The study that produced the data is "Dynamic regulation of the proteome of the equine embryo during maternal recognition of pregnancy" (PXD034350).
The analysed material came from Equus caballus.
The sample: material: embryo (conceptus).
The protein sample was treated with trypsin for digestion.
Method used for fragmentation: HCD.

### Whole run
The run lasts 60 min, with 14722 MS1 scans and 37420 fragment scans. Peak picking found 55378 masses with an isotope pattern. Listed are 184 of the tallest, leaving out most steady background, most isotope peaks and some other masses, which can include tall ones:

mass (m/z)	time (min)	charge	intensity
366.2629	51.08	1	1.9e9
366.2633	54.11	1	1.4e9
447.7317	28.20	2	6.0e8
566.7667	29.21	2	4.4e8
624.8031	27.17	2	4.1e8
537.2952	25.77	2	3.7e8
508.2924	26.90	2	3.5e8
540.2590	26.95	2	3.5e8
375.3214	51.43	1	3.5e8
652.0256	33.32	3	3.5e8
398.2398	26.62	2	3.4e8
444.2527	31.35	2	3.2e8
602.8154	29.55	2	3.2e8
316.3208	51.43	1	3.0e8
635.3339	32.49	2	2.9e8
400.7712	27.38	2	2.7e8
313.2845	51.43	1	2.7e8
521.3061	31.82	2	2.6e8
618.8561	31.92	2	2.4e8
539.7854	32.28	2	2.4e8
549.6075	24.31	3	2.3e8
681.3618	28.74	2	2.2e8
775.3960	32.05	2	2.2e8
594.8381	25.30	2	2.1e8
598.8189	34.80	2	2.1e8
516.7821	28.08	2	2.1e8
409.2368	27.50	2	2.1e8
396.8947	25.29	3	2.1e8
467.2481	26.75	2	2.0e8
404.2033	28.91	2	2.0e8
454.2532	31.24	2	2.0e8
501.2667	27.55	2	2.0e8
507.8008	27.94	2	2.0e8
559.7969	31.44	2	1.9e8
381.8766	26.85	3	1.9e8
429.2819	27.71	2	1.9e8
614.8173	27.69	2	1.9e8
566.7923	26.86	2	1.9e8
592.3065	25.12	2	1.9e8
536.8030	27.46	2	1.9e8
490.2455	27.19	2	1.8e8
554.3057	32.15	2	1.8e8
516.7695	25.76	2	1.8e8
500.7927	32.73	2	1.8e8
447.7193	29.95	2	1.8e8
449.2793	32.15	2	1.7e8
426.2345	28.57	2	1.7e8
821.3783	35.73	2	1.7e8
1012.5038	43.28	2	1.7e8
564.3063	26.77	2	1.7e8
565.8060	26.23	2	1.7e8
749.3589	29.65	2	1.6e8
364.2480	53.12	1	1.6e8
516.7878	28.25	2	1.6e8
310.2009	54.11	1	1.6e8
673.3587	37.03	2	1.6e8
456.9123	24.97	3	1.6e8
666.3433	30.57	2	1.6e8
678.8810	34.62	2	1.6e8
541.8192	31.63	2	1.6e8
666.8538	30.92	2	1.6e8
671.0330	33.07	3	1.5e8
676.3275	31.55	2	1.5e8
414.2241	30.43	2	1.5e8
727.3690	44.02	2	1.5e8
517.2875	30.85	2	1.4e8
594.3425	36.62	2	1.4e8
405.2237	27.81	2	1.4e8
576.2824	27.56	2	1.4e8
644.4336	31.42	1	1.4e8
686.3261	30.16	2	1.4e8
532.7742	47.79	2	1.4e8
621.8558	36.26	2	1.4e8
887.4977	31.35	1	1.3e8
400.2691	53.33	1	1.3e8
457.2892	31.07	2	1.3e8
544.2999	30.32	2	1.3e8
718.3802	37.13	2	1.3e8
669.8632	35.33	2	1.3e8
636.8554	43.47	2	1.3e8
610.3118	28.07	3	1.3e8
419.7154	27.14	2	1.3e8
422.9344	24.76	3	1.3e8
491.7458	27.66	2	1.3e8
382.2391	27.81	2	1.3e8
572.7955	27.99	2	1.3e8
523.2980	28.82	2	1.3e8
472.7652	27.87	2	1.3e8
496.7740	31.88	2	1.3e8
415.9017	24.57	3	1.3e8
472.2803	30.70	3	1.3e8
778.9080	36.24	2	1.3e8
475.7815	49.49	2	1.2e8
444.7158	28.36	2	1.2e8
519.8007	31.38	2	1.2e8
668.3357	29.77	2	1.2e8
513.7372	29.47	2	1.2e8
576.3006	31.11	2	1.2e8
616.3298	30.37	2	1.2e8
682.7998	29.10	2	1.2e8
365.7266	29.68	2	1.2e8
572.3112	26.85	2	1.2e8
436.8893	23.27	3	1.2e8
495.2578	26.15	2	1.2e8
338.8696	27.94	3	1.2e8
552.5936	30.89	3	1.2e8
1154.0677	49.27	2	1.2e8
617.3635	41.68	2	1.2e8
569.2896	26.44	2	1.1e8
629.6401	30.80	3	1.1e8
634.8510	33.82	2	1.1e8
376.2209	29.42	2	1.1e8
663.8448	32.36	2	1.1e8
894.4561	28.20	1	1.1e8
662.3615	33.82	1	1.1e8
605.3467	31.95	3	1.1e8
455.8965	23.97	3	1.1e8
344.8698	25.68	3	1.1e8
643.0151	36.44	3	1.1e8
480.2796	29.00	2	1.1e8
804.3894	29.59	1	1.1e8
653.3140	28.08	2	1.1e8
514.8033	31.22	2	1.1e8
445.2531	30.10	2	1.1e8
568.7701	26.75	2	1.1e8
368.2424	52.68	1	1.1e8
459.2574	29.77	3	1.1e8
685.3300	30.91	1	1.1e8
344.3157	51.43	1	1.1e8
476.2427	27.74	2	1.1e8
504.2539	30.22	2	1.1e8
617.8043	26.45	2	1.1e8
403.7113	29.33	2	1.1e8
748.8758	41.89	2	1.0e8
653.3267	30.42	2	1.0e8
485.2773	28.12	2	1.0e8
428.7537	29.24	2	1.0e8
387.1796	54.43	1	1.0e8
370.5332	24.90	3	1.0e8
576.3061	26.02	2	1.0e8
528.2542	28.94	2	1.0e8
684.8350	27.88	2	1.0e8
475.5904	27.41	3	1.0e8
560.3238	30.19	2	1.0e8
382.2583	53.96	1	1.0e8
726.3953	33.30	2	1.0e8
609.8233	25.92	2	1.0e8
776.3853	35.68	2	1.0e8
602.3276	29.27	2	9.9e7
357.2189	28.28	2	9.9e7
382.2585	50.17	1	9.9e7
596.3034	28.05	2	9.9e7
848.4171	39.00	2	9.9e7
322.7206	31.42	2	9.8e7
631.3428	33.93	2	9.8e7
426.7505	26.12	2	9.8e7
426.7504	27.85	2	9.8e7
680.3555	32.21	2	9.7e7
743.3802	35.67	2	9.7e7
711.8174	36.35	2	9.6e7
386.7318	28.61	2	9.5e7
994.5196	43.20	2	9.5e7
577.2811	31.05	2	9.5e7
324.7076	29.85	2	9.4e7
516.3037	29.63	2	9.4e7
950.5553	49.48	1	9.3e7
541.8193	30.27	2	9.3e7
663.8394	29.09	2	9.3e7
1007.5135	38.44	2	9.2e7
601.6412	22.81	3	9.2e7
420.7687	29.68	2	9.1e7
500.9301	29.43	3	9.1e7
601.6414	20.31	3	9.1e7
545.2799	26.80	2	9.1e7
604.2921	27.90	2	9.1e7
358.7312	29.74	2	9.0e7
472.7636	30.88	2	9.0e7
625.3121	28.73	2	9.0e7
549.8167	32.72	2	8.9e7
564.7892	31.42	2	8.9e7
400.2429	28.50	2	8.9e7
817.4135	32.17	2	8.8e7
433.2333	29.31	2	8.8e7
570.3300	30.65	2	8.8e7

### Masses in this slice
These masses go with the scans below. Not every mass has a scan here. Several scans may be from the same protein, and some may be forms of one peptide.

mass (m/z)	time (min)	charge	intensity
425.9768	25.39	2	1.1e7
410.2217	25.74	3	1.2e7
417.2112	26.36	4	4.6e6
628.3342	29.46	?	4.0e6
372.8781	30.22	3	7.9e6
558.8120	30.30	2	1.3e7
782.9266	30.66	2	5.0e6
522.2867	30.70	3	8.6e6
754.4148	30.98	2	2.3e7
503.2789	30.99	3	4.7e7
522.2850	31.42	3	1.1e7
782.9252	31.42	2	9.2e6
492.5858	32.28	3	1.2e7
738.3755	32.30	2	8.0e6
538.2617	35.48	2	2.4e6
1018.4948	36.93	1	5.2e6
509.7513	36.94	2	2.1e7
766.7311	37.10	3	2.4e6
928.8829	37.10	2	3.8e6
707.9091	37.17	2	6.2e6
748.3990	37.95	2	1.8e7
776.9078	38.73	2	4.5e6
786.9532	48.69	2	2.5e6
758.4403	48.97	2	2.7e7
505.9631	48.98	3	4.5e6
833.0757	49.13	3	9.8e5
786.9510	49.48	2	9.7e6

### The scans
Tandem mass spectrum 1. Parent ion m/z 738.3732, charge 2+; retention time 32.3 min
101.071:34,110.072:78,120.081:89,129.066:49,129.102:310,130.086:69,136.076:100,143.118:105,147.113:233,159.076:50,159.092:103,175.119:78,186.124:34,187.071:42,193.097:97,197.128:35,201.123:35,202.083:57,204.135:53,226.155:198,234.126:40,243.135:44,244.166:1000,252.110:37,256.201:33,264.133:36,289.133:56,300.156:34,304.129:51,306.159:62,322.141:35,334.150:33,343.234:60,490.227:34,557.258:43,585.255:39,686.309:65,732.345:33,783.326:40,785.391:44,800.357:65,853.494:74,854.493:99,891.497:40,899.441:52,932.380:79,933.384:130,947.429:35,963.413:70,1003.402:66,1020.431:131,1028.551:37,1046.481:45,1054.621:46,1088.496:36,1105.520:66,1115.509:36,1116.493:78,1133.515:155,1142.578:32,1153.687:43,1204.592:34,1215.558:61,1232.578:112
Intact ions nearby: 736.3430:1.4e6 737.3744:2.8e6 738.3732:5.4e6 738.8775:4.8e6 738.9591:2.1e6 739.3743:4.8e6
Possible sequences:
1) WFNHTNYGLVPK (prob. 99%)
Ion assignments: [(147.11, "y1"), (244.17, "y2"), (343.23, "y3"), (891.50, "y8"), (1028.55, "y9"), (1142.58, "y10"), (334.15, "b2"), (585.26, "b4"), (686.31, "b5"), (800.36, "b6"), (963.41, "b7"), (1020.43, "b8"), (1133.52, "b9"), (1232.58, "b10"), (129.10, "y1-18"), (130.09, "y1-17"), (226.16, "y2-18"), (783.33, "b6-17"), (1003.40, "b8-17"), (1115.51, "b9-18"), (1116.49, "b9-17"), (1215.56, "b10-17"), (306.16, "a2"), (557.26, "a4"), (1105.52, "a9"), (1204.59, "a10"), (197.13, "VP internal"), (252.11, "NH internal"), (110.07, "imm. H"), (120.08, "imm. F"), (136.08, "imm. Y"), (159.09, "imm. W")]

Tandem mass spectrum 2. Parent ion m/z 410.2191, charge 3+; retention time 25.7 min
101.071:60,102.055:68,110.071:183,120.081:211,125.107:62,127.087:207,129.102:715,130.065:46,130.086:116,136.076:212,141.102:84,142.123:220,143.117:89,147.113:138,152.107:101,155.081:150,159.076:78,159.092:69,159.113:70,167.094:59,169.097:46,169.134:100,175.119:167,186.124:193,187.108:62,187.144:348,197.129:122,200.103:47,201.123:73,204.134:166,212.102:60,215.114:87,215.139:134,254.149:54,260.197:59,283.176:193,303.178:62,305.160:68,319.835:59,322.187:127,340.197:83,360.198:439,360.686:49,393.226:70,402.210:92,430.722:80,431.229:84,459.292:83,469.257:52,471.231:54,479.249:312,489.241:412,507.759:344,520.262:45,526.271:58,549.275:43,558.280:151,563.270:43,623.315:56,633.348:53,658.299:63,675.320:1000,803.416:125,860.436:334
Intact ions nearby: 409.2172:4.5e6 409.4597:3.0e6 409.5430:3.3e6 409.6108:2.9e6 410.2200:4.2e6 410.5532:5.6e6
Possible sequences:
1) LTGPGKWE[Carbamidomethyl]GAR (prob. 40%)
Ion assignments: [(175.12, "y1"), (303.18, "y3"), (489.24, "y4"), (675.32, "y5"), (803.42, "y6"), (402.21, "y6^2+"), (860.44, "y7"), (430.72, "y7^2+"), (479.25, "y8^2+"), (319.84, "y8^3+"), (507.76, "y9^2+"), (558.28, "y10^2+"), (215.14, "b2"), (471.23, "y4-18"), (658.30, "y5-17"), (549.28, "y10-18^2+"), (197.13, "b2-18"), (254.15, "b3-18"), (187.14, "a2"), (127.09, "GP-28 internal"), (155.08, "GP internal"), (159.08, "TG internal"), (186.12, "GK internal"), (212.10, "GPG internal"), (283.18, "PGK internal"), (340.20, "GPGK internal"), (469.26, "PGKW internal"), (159.09, "imm. W")]

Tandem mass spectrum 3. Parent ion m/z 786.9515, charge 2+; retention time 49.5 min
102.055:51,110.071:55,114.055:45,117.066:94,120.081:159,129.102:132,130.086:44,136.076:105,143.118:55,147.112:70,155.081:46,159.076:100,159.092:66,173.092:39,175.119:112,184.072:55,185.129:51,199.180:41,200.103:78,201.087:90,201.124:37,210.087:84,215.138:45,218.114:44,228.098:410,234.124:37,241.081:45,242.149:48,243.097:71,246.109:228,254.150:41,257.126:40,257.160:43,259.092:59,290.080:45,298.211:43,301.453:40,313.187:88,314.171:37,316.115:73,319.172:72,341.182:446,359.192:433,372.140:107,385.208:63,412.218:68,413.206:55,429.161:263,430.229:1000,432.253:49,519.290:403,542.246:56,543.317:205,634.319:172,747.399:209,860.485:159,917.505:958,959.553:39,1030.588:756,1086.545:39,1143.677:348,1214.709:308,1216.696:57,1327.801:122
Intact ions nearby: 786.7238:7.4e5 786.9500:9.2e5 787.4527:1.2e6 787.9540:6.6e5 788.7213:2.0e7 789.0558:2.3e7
Possible sequences:
1) [Carbamidomethyl]-STLAIIGLIDSLGSR (prob. 70%)
Ion assignments: [(175.12, "y1"), (319.17, "y3"), (432.25, "y4"), (519.29, "y5"), (634.32, "y6"), (747.40, "y7"), (860.49, "y8"), (917.51, "y9"), (1030.59, "y10"), (1143.68, "y11"), (1214.71, "y12"), (1327.80, "y13"), (246.11, "b2"), (359.19, "b3"), (430.23, "b4"), (543.32, "b5"), (228.10, "b2-18"), (341.18, "b3-18"), (412.22, "b4-18"), (117.07, "a1"), (218.11, "a2"), (185.13, "LA internal"), (201.12, "SL internal"), (215.14, "TL internal"), (298.21, "LAI internal")]

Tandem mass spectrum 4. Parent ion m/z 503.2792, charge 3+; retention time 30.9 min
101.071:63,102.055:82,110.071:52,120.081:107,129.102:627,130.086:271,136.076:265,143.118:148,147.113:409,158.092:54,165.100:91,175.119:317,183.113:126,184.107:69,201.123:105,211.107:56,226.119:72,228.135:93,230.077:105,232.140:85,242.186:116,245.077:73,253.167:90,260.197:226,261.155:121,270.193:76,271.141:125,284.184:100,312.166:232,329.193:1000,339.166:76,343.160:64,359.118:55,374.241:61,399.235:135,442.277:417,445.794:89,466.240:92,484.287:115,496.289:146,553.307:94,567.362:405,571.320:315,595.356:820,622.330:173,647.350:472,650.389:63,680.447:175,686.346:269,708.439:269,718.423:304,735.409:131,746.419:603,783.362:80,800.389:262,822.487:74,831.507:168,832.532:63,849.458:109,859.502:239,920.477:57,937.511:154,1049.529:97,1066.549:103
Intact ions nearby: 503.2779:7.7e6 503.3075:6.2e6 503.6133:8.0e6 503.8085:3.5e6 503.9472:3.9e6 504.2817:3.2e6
Possible sequences:
1) LREPVLNDELPGR (prob. 99%)
Ion assignments: [(175.12, "y1"), (232.14, "y2"), (329.19, "y3"), (165.10, "y3^2+"), (442.28, "y4"), (571.32, "y5"), (686.35, "y6"), (800.39, "y7"), (270.19, "b2"), (399.24, "b3"), (496.29, "b4"), (595.36, "b5"), (708.44, "b6"), (822.49, "b7"), (937.51, "b8"), (1066.55, "b9"), (158.09, "y1-17"), (312.17, "y3-17"), (553.31, "y5-18"), (783.36, "y7-17"), (253.17, "b2-17"), (920.48, "b8-17"), (1049.53, "b9-17"), (567.36, "a5"), (680.45, "a6"), (228.14, "LN internal"), (230.08, "ND internal"), (245.08, "DE internal"), (343.16, "LND internal"), (359.12, "NDE internal"), (102.06, "imm. E")]

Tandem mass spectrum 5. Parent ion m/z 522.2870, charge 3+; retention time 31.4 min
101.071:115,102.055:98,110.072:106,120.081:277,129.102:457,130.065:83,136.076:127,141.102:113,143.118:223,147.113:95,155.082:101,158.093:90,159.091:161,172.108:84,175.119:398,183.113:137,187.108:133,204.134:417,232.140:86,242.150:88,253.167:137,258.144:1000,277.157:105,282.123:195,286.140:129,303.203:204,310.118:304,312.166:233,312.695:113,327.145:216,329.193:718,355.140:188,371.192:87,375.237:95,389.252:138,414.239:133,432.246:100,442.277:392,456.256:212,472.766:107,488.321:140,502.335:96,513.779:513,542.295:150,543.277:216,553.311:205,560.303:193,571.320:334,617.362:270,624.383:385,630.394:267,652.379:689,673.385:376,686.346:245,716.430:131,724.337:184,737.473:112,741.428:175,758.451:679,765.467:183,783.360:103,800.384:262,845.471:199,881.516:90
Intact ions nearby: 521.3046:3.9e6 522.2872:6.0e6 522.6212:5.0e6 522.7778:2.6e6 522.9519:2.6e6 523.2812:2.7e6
Possible sequences:
1) LRE[Carbamidomethyl]PVLNDELPGR (prob. 45%)
2) [Carbamidomethyl]-LREPVLNDELPGR (prob. 30%)
Ion assignments (top candidate): [(175.12, "y1"), (232.14, "y2"), (329.19, "y3"), (442.28, "y4"), (571.32, "y5"), (686.35, "y6"), (800.38, "y7"), (456.26, "b3"), (553.31, "b4"), (277.16, "b4^2+"), (652.38, "b5"), (765.47, "b6"), (158.09, "y1-17"), (312.17, "y3-17"), (783.36, "y7-17"), (253.17, "b2-17"), (624.38, "a5"), (102.06, "imm. E")]

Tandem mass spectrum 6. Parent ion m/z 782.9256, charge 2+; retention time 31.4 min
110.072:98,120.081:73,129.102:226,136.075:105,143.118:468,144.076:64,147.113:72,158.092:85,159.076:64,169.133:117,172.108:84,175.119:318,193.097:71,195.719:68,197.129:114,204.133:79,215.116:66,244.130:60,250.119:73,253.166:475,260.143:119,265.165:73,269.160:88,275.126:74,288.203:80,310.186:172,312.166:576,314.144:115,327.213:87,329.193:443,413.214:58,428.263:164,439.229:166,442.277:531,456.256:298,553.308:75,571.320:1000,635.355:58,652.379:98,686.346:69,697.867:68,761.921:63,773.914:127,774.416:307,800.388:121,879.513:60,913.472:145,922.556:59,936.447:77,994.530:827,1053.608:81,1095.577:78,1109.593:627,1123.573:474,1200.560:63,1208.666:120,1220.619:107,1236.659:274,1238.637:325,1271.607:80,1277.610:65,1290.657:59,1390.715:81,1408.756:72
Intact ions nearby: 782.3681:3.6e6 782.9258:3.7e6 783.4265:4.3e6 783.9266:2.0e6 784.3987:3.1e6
Relative to scan 4, the neutral mass is about 57.02 Da heavier. Shared peaks include scan 4's y1, y3, y4, y5, y6 and y7. Shifted by that mass: that scan's b2 to 327.21, b3 to 456.26, b4 to 553.31, b5 to 652.38, b8 to 994.53.
Possible sequences:
1) [Carbamidomethyl]-LREPVLNDELPGR (prob. 90%)
Ion assignments: [(175.12, "y1"), (329.19, "y3"), (442.28, "y4"), (571.32, "y5"), (686.35, "y6"), (800.39, "y7"), (913.47, "y8"), (1109.59, "y10"), (1238.64, "y11"), (697.87, "y12^2+"), (327.21, "b2"), (456.26, "b3"), (553.31, "b4"), (652.38, "b5"), (994.53, "b8"), (1123.57, "b9"), (1236.66, "b10"), (158.09, "y1-17"), (215.12, "y2-17"), (312.17, "y3-17"), (1220.62, "y11-18"), (310.19, "b2-17"), (439.23, "b3-17"), (635.36, "b5-17"), (143.12, "a1"), (428.26, "a3"), (1095.58, "a9"), (1208.67, "a10"), (773.91, "p-18^2+"), (774.42, "p-17^2+"), (169.13, "PV-28 internal"), (197.13, "PV internal")]

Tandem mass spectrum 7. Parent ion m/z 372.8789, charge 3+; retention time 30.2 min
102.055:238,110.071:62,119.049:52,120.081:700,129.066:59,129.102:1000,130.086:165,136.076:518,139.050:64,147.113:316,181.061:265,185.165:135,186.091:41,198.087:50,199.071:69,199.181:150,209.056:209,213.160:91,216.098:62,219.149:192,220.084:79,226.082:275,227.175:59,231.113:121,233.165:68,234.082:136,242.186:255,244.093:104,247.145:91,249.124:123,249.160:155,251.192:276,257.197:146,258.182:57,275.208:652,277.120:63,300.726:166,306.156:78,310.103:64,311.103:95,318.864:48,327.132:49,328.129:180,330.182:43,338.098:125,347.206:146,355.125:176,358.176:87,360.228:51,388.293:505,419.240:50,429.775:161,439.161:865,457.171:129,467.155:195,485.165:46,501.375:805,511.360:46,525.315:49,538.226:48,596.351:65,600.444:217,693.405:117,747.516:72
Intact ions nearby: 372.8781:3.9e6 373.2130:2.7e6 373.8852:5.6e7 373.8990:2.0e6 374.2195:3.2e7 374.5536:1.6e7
Possible sequences:
1) YIFPAHLQK (prob. 95%)
Ion assignments: [(147.11, "y1"), (525.32, "y4"), (596.35, "y5"), (693.41, "y6"), (347.21, "y6^2+"), (129.10, "y1-18"), (130.09, "y1-17"), (249.16, "a2"), (110.07, "imm. H"), (120.08, "imm. F"), (136.08, "imm. Y")]

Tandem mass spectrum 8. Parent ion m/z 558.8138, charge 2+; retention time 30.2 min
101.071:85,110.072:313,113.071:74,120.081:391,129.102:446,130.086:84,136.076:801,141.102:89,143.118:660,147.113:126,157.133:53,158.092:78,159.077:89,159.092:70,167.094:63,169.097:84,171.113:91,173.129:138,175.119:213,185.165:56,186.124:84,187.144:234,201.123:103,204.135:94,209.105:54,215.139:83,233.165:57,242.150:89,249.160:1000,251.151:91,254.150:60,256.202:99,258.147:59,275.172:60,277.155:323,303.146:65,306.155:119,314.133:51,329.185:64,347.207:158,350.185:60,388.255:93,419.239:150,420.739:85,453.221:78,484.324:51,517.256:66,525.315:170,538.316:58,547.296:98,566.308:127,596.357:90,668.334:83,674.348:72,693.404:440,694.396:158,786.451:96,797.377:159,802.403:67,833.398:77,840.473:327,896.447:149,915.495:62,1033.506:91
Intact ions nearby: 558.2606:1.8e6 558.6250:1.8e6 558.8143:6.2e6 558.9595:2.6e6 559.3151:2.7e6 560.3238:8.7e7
The same neutral mass as scan 7, at another charge and at about the same time. Shared peaks include that scan's y1, y4, y5, y6 and y6^2+.
Possible sequences:
1) YIFPAHLQK (prob. 99%)
Ion assignments: [(147.11, "y1"), (275.17, "y2"), (388.26, "y3"), (525.32, "y4"), (596.36, "y5"), (693.40, "y6"), (347.21, "y6^2+"), (840.47, "y7"), (420.74, "y7^2+"), (277.16, "b2"), (129.10, "y1-18"), (130.09, "y1-17"), (258.15, "y2-17"), (249.16, "a2"), (141.10, "PA-28 internal"), (169.10, "PA internal"), (209.11, "AH internal"), (242.15, "LQ internal"), (251.15, "HL internal"), (306.16, "PAH internal"), (419.24, "PAHL internal"), (453.22, "FPAH internal"), (547.30, "PAHLQ internal"), (101.07, "imm. Q"), (110.07, "imm. H"), (120.08, "imm. F"), (136.08, "imm. Y")]

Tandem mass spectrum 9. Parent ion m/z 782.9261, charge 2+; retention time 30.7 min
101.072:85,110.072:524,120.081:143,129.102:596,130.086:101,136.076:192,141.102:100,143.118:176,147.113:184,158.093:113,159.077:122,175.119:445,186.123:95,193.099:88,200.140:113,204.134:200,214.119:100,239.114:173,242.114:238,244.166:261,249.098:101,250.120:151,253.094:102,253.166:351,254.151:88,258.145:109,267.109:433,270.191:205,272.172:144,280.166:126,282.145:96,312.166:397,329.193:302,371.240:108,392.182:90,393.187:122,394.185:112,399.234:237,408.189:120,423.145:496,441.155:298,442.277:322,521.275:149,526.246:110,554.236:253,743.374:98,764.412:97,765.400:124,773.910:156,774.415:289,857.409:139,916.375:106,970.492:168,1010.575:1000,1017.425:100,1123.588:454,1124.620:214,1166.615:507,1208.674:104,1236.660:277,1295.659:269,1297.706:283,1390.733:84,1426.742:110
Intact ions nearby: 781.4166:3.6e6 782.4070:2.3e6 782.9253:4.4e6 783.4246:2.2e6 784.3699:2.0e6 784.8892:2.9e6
Possible sequences:
1) LREPVLND[Carbamidomethyl]ELPGR (prob. 40%)
2) LREPVLNDE[Carbamidomethyl]LPGR (prob. 35%)
Ion assignments (top candidate): [(175.12, "y1"), (329.19, "y3"), (442.28, "y4"), (743.37, "y6"), (857.41, "y7"), (970.49, "y8"), (1166.62, "y10"), (1295.66, "y11"), (270.19, "b2"), (399.23, "b3"), (1123.59, "b9"), (1236.66, "b10"), (1390.73, "b12"), (158.09, "y1-17"), (312.17, "y3-17"), (253.17, "b2-17"), (371.24, "a3"), (773.91, "p-18^2+"), (774.42, "p-17^2+")]

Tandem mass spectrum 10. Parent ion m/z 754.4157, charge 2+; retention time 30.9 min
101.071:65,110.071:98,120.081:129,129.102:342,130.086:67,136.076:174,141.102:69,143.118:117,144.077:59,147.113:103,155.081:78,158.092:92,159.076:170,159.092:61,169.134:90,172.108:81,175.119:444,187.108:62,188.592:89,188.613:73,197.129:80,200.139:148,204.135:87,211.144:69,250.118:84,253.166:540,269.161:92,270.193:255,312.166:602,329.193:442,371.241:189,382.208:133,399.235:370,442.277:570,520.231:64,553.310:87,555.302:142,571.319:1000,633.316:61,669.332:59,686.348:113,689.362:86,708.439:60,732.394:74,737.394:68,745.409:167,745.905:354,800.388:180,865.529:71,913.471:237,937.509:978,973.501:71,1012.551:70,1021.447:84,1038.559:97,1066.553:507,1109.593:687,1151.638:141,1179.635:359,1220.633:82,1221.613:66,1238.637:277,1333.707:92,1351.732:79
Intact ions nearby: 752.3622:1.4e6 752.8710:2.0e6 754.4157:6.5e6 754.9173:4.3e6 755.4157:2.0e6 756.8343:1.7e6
The same neutral mass as scan 4, at another charge and at about the same time. Recurring here: scan 4's b8, b9, y1, y3, y4, y5, y6 and y7.
Possible sequences:
1) LREPVLNDELPGR (prob. 99%)
Ion assignments: [(175.12, "y1"), (329.19, "y3"), (442.28, "y4"), (571.32, "y5"), (686.35, "y6"), (800.39, "y7"), (913.47, "y8"), (1109.59, "y10"), (555.30, "y10^2+"), (1238.64, "y11"), (270.19, "b2"), (399.24, "b3"), (708.44, "b6"), (937.51, "b8"), (1066.55, "b9"), (1179.64, "b10"), (1333.71, "b12"), (158.09, "y1-17"), (312.17, "y3-17"), (553.31, "y5-18"), (1220.63, "y11-18"), (1221.61, "y11-17"), (689.36, "y12-17^2+"), (253.17, "b2-17"), (382.21, "b3-17"), (371.24, "a3"), (1038.56, "a9"), (1151.64, "a10"), (745.41, "p-18^2+"), (745.91, "p-17^2+"), (155.08, "PG internal"), (169.13, "PV-28 internal"), (197.13, "PV internal"), (211.14, "LP internal")]

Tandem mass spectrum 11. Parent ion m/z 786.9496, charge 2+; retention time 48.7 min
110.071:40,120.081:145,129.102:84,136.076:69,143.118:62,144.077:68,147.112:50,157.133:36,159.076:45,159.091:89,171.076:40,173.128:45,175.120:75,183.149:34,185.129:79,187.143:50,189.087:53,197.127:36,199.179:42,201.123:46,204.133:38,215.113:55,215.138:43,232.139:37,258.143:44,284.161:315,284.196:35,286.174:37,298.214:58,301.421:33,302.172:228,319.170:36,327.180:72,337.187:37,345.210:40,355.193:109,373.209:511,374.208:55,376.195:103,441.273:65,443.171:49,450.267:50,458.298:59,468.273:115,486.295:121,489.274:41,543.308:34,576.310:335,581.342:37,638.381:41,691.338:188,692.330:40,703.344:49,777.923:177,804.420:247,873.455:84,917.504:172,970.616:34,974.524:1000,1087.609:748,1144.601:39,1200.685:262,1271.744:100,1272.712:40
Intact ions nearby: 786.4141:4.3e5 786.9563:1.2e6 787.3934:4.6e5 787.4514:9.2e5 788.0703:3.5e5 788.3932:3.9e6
Possible sequences: no confident match

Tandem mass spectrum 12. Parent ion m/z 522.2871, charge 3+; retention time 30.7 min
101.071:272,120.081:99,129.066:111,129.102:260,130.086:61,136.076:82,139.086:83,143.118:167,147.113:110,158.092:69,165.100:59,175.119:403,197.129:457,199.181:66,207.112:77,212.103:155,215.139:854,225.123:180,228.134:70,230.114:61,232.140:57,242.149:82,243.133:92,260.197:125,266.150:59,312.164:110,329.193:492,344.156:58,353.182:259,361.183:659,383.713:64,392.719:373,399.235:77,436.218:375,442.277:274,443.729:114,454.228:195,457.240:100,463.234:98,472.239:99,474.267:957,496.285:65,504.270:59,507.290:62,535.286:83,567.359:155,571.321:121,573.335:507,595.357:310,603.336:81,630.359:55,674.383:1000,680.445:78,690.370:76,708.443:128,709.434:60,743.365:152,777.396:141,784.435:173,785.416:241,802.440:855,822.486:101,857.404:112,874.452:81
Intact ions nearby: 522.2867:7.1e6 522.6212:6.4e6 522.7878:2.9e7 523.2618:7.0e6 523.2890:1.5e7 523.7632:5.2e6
Same neutral mass as scan 6, at another charge. A modification may sit on another residue here, which would move the fragments between the two sites. The peaks in common include that scan's y1, y3, y4 and y5.
Possible sequences:
1) LREPVLND[Carbamidomethyl]ELPGR (prob. 90%)
Ion assignments: [(175.12, "y1"), (232.14, "y2"), (329.19, "y3"), (165.10, "y3^2+"), (442.28, "y4"), (571.32, "y5"), (743.37, "y6"), (857.40, "y7"), (535.29, "y9^2+"), (399.24, "b3"), (496.29, "b4"), (595.36, "b5"), (708.44, "b6"), (822.49, "b7"), (158.09, "y1-17"), (312.16, "y3-17"), (567.36, "a5"), (680.45, "a6")]

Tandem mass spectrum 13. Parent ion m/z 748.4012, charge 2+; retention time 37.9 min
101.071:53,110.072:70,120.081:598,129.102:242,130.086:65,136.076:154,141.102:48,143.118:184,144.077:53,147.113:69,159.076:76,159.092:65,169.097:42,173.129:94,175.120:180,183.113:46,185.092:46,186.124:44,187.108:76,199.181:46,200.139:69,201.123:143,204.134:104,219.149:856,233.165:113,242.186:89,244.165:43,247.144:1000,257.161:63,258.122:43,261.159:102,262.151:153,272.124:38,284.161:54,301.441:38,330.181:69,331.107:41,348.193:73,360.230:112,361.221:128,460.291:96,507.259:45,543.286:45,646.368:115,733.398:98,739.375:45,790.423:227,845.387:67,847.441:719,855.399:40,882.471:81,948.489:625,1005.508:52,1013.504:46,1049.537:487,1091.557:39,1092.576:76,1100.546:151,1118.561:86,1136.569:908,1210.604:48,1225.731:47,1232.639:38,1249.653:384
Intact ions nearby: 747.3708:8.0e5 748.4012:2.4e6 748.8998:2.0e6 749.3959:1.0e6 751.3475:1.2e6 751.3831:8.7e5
Possible sequences:
1) VFLSTTGGSWVVSR (prob. 99%)
Ion assignments: [(175.12, "y1"), (262.15, "y2"), (361.22, "y3"), (460.29, "y4"), (646.37, "y5"), (733.40, "y6"), (790.42, "y7"), (847.44, "y8"), (948.49, "y9"), (1049.54, "y10"), (1136.57, "y11"), (1249.65, "y12"), (247.14, "b2"), (360.23, "b3"), (1118.56, "y11-18"), (219.15, "a2"), (159.08, "TG internal"), (169.10, "VS-18 internal"), (173.13, "LS-28 internal"), (183.11, "LS-18 internal"), (187.11, "VS internal"), (201.12, "LS internal"), (233.17, "FL-28 internal"), (261.16, "FL internal"), (330.18, "FLS-18 internal"), (348.19, "FLS internal"), (120.08, "imm. F"), (159.09, "imm. W")]

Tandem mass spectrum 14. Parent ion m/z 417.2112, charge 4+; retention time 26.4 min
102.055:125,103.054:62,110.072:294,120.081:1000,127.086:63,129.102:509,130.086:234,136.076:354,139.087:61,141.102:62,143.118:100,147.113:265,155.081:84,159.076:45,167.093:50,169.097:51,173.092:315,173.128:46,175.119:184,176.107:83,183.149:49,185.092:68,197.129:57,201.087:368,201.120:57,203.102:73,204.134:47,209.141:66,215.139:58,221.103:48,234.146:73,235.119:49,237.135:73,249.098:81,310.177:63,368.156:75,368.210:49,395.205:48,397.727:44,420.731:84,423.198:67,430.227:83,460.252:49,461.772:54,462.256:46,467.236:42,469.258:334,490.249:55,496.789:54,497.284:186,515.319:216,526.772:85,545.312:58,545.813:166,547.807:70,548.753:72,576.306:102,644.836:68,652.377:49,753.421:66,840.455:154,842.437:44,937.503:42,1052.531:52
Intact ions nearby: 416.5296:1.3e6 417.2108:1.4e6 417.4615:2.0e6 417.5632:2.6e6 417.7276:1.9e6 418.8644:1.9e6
Possible sequences:
1) FTEHVEEGRASLYK (prob. 95%)
Ion assignments: [(147.11, "y1"), (310.18, "y2"), (397.73, "y7^2+"), (1052.53, "y9"), (526.77, "y9^2+"), (576.31, "y10^2+"), (644.84, "y11^2+"), (430.23, "y11^3+"), (129.10, "y1-18"), (130.09, "y1-17"), (368.16, "TEH internal"), (102.06, "imm. E"), (110.07, "imm. H"), (120.08, "imm. F"), (136.08, "imm. Y")]
Likely co-fragmented peptide: AELPSTHPLASK/3 at m/z 417.56, with b2 201.09, y2 234.15, y5 515.32, y6 652.38, y7 753.42, y8 840.46

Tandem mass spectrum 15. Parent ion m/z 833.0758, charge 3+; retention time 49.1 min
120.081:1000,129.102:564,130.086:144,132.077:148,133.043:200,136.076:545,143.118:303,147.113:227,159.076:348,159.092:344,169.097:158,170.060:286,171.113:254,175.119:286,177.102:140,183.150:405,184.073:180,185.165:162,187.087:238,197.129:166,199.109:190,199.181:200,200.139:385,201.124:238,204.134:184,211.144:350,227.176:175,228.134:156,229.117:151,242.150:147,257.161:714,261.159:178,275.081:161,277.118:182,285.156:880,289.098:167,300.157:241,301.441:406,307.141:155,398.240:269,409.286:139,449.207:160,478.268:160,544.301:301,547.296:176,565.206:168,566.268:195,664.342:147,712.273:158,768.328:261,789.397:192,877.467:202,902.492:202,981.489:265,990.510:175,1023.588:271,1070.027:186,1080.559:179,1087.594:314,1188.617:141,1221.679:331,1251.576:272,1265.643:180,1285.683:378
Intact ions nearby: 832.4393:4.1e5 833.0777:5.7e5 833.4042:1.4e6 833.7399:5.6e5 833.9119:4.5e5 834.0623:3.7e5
Possible sequences: unassigned

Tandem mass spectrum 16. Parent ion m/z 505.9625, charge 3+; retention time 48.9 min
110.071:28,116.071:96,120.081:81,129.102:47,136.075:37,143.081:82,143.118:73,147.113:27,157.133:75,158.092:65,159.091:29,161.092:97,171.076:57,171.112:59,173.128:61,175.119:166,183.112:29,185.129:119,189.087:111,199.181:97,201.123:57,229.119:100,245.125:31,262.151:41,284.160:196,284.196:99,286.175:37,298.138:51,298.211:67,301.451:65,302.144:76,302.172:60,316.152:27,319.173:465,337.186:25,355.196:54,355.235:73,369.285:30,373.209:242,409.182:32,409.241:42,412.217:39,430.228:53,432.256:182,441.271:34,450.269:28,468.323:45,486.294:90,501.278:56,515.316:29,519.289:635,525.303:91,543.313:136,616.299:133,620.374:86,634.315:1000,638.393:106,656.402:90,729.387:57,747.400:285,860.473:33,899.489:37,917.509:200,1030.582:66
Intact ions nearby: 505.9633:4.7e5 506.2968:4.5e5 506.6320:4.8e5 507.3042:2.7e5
Possible sequences:
1) STLAIIGLIDSLGSR (prob. 99%)
Ion assignments: [(175.12, "y1"), (262.15, "y2"), (319.17, "y3"), (432.26, "y4"), (519.29, "y5"), (634.32, "y6"), (747.40, "y7"), (917.51, "y9"), (1030.58, "y10"), (189.09, "b2"), (302.17, "b3"), (373.21, "b4"), (486.29, "b5"), (656.40, "b7"), (158.09, "y1-17"), (245.13, "y2-17"), (302.14, "y3-17"), (501.28, "y5-18"), (616.30, "y6-18"), (729.39, "y7-18"), (899.49, "y9-18"), (171.08, "b2-18"), (284.16, "b3-18"), (355.20, "b4-18"), (638.39, "b7-18"), (161.09, "a2"), (143.12, "IG-28 internal"), (157.13, "LA-28 internal"), (171.11, "IG internal"), (173.13, "SL-28 internal"), (183.11, "SL-18 internal"), (185.13, "LA internal"), (201.12, "SL internal"), (229.12, "ID internal"), (284.20, "IIG internal"), (286.18, "TLA internal"), (298.14, "IDS-18 internal"), (298.21, "LAI internal"), (316.15, "IDS internal"), (355.24, "AIIG internal")]

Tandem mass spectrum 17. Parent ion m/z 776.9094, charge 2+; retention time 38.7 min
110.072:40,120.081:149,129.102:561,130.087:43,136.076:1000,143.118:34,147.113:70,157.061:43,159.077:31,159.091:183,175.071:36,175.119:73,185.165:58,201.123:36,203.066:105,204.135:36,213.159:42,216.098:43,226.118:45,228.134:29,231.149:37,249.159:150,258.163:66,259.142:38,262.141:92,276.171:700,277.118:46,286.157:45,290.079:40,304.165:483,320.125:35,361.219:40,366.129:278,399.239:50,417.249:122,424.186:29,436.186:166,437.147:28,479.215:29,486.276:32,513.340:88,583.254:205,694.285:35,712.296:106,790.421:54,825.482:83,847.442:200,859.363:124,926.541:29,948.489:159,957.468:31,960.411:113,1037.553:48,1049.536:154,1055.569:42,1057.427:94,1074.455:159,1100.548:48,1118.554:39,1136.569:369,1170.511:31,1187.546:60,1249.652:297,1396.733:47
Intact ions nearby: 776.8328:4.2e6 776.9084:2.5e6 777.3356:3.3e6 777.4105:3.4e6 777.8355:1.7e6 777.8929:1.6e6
Against scan 13, this peptide measures about 57.02 Da heavier. Shared peaks include that scan's y1, y3, y7, y8, y9, y10, y11 and y12. Shifted by that mass: scan 13's b2 to 304.17, b3 to 417.25.
Possible sequences:
1) [Carbamidomethyl]-VFLSTTGGSWVVSR (prob. 85%)
Ion assignments: [(175.12, "y1"), (361.22, "y3"), (790.42, "y7"), (847.44, "y8"), (948.49, "y9"), (1049.54, "y10"), (1136.57, "y11"), (1249.65, "y12"), (1396.73, "y13"), (304.17, "b2"), (417.25, "b3"), (1118.55, "y11-18"), (286.16, "b2-18"), (399.24, "b3-18"), (486.28, "b4-18"), (129.10, "a1"), (276.17, "a2"), (159.08, "TG internal"), (201.12, "LS internal"), (216.10, "TGG internal"), (120.08, "imm. F"), (159.09, "imm. W")]

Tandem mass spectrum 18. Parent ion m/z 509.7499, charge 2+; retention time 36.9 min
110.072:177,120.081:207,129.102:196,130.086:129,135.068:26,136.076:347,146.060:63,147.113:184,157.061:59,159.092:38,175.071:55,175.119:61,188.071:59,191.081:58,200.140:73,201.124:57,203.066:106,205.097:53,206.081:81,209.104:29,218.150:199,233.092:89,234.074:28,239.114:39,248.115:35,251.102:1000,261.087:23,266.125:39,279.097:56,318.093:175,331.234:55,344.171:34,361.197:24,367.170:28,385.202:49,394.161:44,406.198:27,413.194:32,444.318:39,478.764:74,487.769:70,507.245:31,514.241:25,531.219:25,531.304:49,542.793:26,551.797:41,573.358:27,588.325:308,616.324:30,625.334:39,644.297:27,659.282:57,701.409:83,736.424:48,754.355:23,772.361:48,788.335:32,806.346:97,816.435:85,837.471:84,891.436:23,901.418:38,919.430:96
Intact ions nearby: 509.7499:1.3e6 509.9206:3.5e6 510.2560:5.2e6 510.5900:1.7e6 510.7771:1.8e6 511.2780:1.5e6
Possible sequences:
1) SDDLGGLWR (prob. 99%)
Ion assignments: [(175.12, "y1"), (361.20, "y2"), (531.30, "y4"), (588.33, "y5"), (701.41, "y6"), (816.44, "y7"), (203.07, "b2"), (318.09, "b3"), (344.17, "y2-17"), (175.07, "a2"), (159.09, "imm. W")]

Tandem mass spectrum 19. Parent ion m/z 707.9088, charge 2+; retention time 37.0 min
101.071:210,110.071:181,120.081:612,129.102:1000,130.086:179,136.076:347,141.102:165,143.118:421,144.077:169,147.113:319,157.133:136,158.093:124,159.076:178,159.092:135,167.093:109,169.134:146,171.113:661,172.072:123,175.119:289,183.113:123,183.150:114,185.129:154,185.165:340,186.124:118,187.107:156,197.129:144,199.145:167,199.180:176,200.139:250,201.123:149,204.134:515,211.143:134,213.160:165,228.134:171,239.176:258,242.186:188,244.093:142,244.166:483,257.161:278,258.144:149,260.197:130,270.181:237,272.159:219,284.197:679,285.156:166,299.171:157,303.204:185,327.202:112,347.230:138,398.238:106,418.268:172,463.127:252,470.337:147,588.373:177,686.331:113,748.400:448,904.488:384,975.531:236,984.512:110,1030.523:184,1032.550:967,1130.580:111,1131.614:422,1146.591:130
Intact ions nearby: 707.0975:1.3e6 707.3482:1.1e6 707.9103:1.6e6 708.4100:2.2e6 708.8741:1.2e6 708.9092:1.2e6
Possible sequences:
1) VAIVGAGVC[Carbamidomethyl]GLASIK (prob. 99%)
Ion assignments: [(147.11, "y1"), (260.20, "y2"), (347.23, "y3"), (418.27, "y4"), (588.37, "y6"), (748.40, "y7"), (904.49, "y9"), (975.53, "y10"), (1032.55, "y11"), (1131.61, "y12"), (171.11, "b2"), (284.20, "b3"), (129.10, "y1-18"), (130.09, "y1-17"), (242.19, "y2-18"), (143.12, "a2"), (228.13, "VGA internal"), (270.18, "IVG internal"), (272.16, "LAS internal"), (285.16, "VGAG internal")]

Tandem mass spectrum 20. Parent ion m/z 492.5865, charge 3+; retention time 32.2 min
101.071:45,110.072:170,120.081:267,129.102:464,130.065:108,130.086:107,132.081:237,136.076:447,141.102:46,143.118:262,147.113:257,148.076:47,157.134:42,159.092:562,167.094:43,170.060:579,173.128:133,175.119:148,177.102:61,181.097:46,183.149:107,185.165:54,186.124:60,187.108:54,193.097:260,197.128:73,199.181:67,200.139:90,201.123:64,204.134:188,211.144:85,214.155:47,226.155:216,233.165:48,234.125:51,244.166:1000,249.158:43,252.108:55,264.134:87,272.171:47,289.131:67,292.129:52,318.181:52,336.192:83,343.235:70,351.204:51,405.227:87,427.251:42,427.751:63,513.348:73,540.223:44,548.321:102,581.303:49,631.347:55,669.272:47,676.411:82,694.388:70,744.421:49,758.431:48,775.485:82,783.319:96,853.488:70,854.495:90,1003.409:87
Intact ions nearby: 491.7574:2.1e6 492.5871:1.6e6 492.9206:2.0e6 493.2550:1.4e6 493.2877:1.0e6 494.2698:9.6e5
Same neutral mass as scan 1, at another charge and at about the same time. The peaks in common include that scan's y1, y2 and y3.
Possible sequences:
1) WFNHTNYGLVPK (prob. 90%)
Ion assignments: [(147.11, "y1"), (244.17, "y2"), (343.24, "y3"), (513.35, "y5"), (676.41, "y6"), (129.10, "y1-18"), (130.09, "y1-17"), (226.16, "y2-18"), (669.27, "b5-17"), (783.32, "b6-17"), (1003.41, "b8-17"), (110.07, "imm. H"), (120.08, "imm. F"), (136.08, "imm. Y"), (159.09, "imm. W")]

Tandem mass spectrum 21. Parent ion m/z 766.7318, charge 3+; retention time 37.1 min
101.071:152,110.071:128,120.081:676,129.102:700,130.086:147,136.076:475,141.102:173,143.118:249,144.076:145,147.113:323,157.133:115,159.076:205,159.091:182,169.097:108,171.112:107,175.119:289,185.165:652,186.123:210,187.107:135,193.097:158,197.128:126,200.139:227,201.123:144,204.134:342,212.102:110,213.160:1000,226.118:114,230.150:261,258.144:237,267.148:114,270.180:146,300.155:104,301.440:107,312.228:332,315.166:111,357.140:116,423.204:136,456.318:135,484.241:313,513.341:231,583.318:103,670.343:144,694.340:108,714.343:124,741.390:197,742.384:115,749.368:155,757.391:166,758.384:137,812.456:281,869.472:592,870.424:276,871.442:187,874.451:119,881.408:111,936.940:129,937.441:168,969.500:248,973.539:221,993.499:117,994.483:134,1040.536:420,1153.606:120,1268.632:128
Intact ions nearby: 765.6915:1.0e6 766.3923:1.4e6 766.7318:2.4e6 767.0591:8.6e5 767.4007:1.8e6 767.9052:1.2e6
Possible sequences:
1) VLVIGMGNSGTDIAVEASHVAEK at M+1 (prob. 99%)
Ion assignments: [(147.11, "y1"), (583.32, "y5"), (670.34, "y6"), (741.39, "y7"), (870.42, "y8"), (969.50, "y9"), (1040.54, "y10"), (1153.61, "y11"), (1268.63, "y12"), (936.94, "y19^2+"), (213.16, "b2"), (312.23, "b3"), (129.10, "y1-18"), (130.09, "y1-17"), (258.14, "y2-18"), (185.17, "a2"), (270.18, "VIG internal"), (300.16, "DIA internal"), (110.07, "imm. H"), (937.44, "y19^2+ isotope")]

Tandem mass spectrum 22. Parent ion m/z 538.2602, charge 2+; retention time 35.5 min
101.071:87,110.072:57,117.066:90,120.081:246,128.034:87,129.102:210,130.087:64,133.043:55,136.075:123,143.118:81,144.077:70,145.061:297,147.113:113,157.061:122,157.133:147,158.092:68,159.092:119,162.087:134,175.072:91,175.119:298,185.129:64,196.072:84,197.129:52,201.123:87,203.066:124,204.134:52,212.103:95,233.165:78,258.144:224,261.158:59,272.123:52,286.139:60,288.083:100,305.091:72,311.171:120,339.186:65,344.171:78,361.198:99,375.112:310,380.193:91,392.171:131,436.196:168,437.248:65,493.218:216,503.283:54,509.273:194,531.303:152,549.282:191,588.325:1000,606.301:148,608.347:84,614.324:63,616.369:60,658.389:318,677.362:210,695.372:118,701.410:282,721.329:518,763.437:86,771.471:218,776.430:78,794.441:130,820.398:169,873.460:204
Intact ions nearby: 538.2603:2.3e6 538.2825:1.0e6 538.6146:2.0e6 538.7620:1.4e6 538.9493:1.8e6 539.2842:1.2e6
Compared with scan 18, the neutral mass is about 57.02 Da heavier. Shared peaks include scan 18's b2, y1, y2, y4, y5 and y6. Moved by the same mass: that scan's b3 to 375.11, y7 to 873.46.
Possible sequences:
1) SDD[Carbamidomethyl]LGGLWR (prob. 85%)
Ion assignments: [(175.12, "y1"), (361.20, "y2"), (531.30, "y4"), (588.33, "y5"), (701.41, "y6"), (873.46, "y7"), (203.07, "b2"), (375.11, "b3"), (158.09, "y1-17"), (344.17, "y2-17"), (175.07, "a2"), (159.09, "imm. W")]

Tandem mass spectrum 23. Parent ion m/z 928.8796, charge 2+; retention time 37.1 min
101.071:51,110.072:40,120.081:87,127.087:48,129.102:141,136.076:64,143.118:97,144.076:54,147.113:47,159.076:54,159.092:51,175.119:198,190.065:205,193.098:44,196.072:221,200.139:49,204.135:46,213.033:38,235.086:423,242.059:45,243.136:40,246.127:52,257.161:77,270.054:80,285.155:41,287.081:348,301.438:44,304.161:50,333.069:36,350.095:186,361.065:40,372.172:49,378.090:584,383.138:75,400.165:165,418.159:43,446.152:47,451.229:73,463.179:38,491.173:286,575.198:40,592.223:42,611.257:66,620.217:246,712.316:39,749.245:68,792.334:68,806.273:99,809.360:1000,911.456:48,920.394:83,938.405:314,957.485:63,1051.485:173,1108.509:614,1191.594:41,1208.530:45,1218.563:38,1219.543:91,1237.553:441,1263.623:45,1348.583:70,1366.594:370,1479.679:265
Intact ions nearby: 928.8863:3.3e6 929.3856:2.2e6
Possible sequences:
1) [Carbamidomethyl]-C[Carbamidomethyl]C[Carbamidomethyl]LEEGLEPTC[Carbamidomethyl]FER (prob. 90%)
Ion assignments: [(175.12, "y1"), (304.16, "y2"), (451.23, "y3"), (611.26, "y4"), (809.36, "y6"), (938.41, "y7"), (1051.49, "y8"), (1108.51, "y9"), (1237.55, "y10"), (1366.59, "y11"), (1479.68, "y12"), (378.09, "b2"), (491.17, "b3"), (620.22, "b4"), (806.27, "b6"), (792.33, "y6-17"), (920.39, "y7-18"), (1219.54, "y10-18"), (1348.58, "y11-18"), (190.07, "a1"), (350.10, "a2"), (463.18, "a3"), (592.22, "a4"), (243.14, "LE internal"), (120.08, "imm. F")]

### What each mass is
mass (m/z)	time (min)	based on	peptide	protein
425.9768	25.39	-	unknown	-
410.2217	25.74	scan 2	LTGPGKWE[Carbamidomethyl]GAR (only a guess)	FMO1, if the peptide is right
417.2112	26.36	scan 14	FTEHVEEGRASLYK	FMO1
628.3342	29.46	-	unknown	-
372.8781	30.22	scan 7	YIFPAHLQK	FMO1
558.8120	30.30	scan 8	YIFPAHLQK	FMO1
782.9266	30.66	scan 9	LREPVLND[Carbamidomethyl]ELPGR (only a guess)	FMO1, if the peptide is right
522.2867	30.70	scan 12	LREPVLND[Carbamidomethyl]ELPGR	FMO1
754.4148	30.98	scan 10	LREPVLNDELPGR	FMO1
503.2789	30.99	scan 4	LREPVLNDELPGR	FMO1
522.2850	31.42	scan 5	LRE[Carbamidomethyl]PVLNDELPGR (only a guess)	FMO1, if the peptide is right
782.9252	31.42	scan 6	[Carbamidomethyl]-LREPVLNDELPGR	FMO1
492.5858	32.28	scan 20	WFNHTNYGLVPK	FMO1
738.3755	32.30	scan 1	WFNHTNYGLVPK	FMO1
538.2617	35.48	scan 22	SDD[Carbamidomethyl]LGGLWR	FMO1
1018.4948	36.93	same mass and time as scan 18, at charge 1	SDDLGGLWR	FMO1
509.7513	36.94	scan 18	SDDLGGLWR	FMO1
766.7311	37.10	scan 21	VLVIGMGNSGTDIAVEASHVAEK at M+1	FMO1
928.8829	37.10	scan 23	[Carbamidomethyl]-C[Carbamidomethyl]C[Carbamidomethyl]LEEGLEPTC[Carbamidomethyl]FER	FMO1
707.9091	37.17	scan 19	VAIVGAGVC[Carbamidomethyl]GLASIK	FMO1
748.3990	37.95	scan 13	VFLSTTGGSWVVSR	FMO1
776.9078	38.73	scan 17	[Carbamidomethyl]-VFLSTTGGSWVVSR	FMO1
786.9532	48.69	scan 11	unknown	-
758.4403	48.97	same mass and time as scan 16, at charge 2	STLAIIGLIDSLGSR	FMO1
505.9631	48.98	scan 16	STLAIIGLIDSLGSR	FMO1
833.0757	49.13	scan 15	unknown	-
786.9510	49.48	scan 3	[Carbamidomethyl]-STLAIIGLIDSLGSR (uncertain)	FMO1, if the peptide is right

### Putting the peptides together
- Scans 1, 4, 6, 7, 8, 10, 12, 13, 14, 16, 17, 18, 19, 20, 21, 22 and 23: 10 peptides of Dimethylaniline monooxygenase [N-oxide-forming] (FMO1, A0A3Q2H2F7). These scans cover residues 5-56, 187-223, 263-274, 279-291 and 355-378 of its 531 residues. Scans 2, 3, 5 and 9 may belong here too.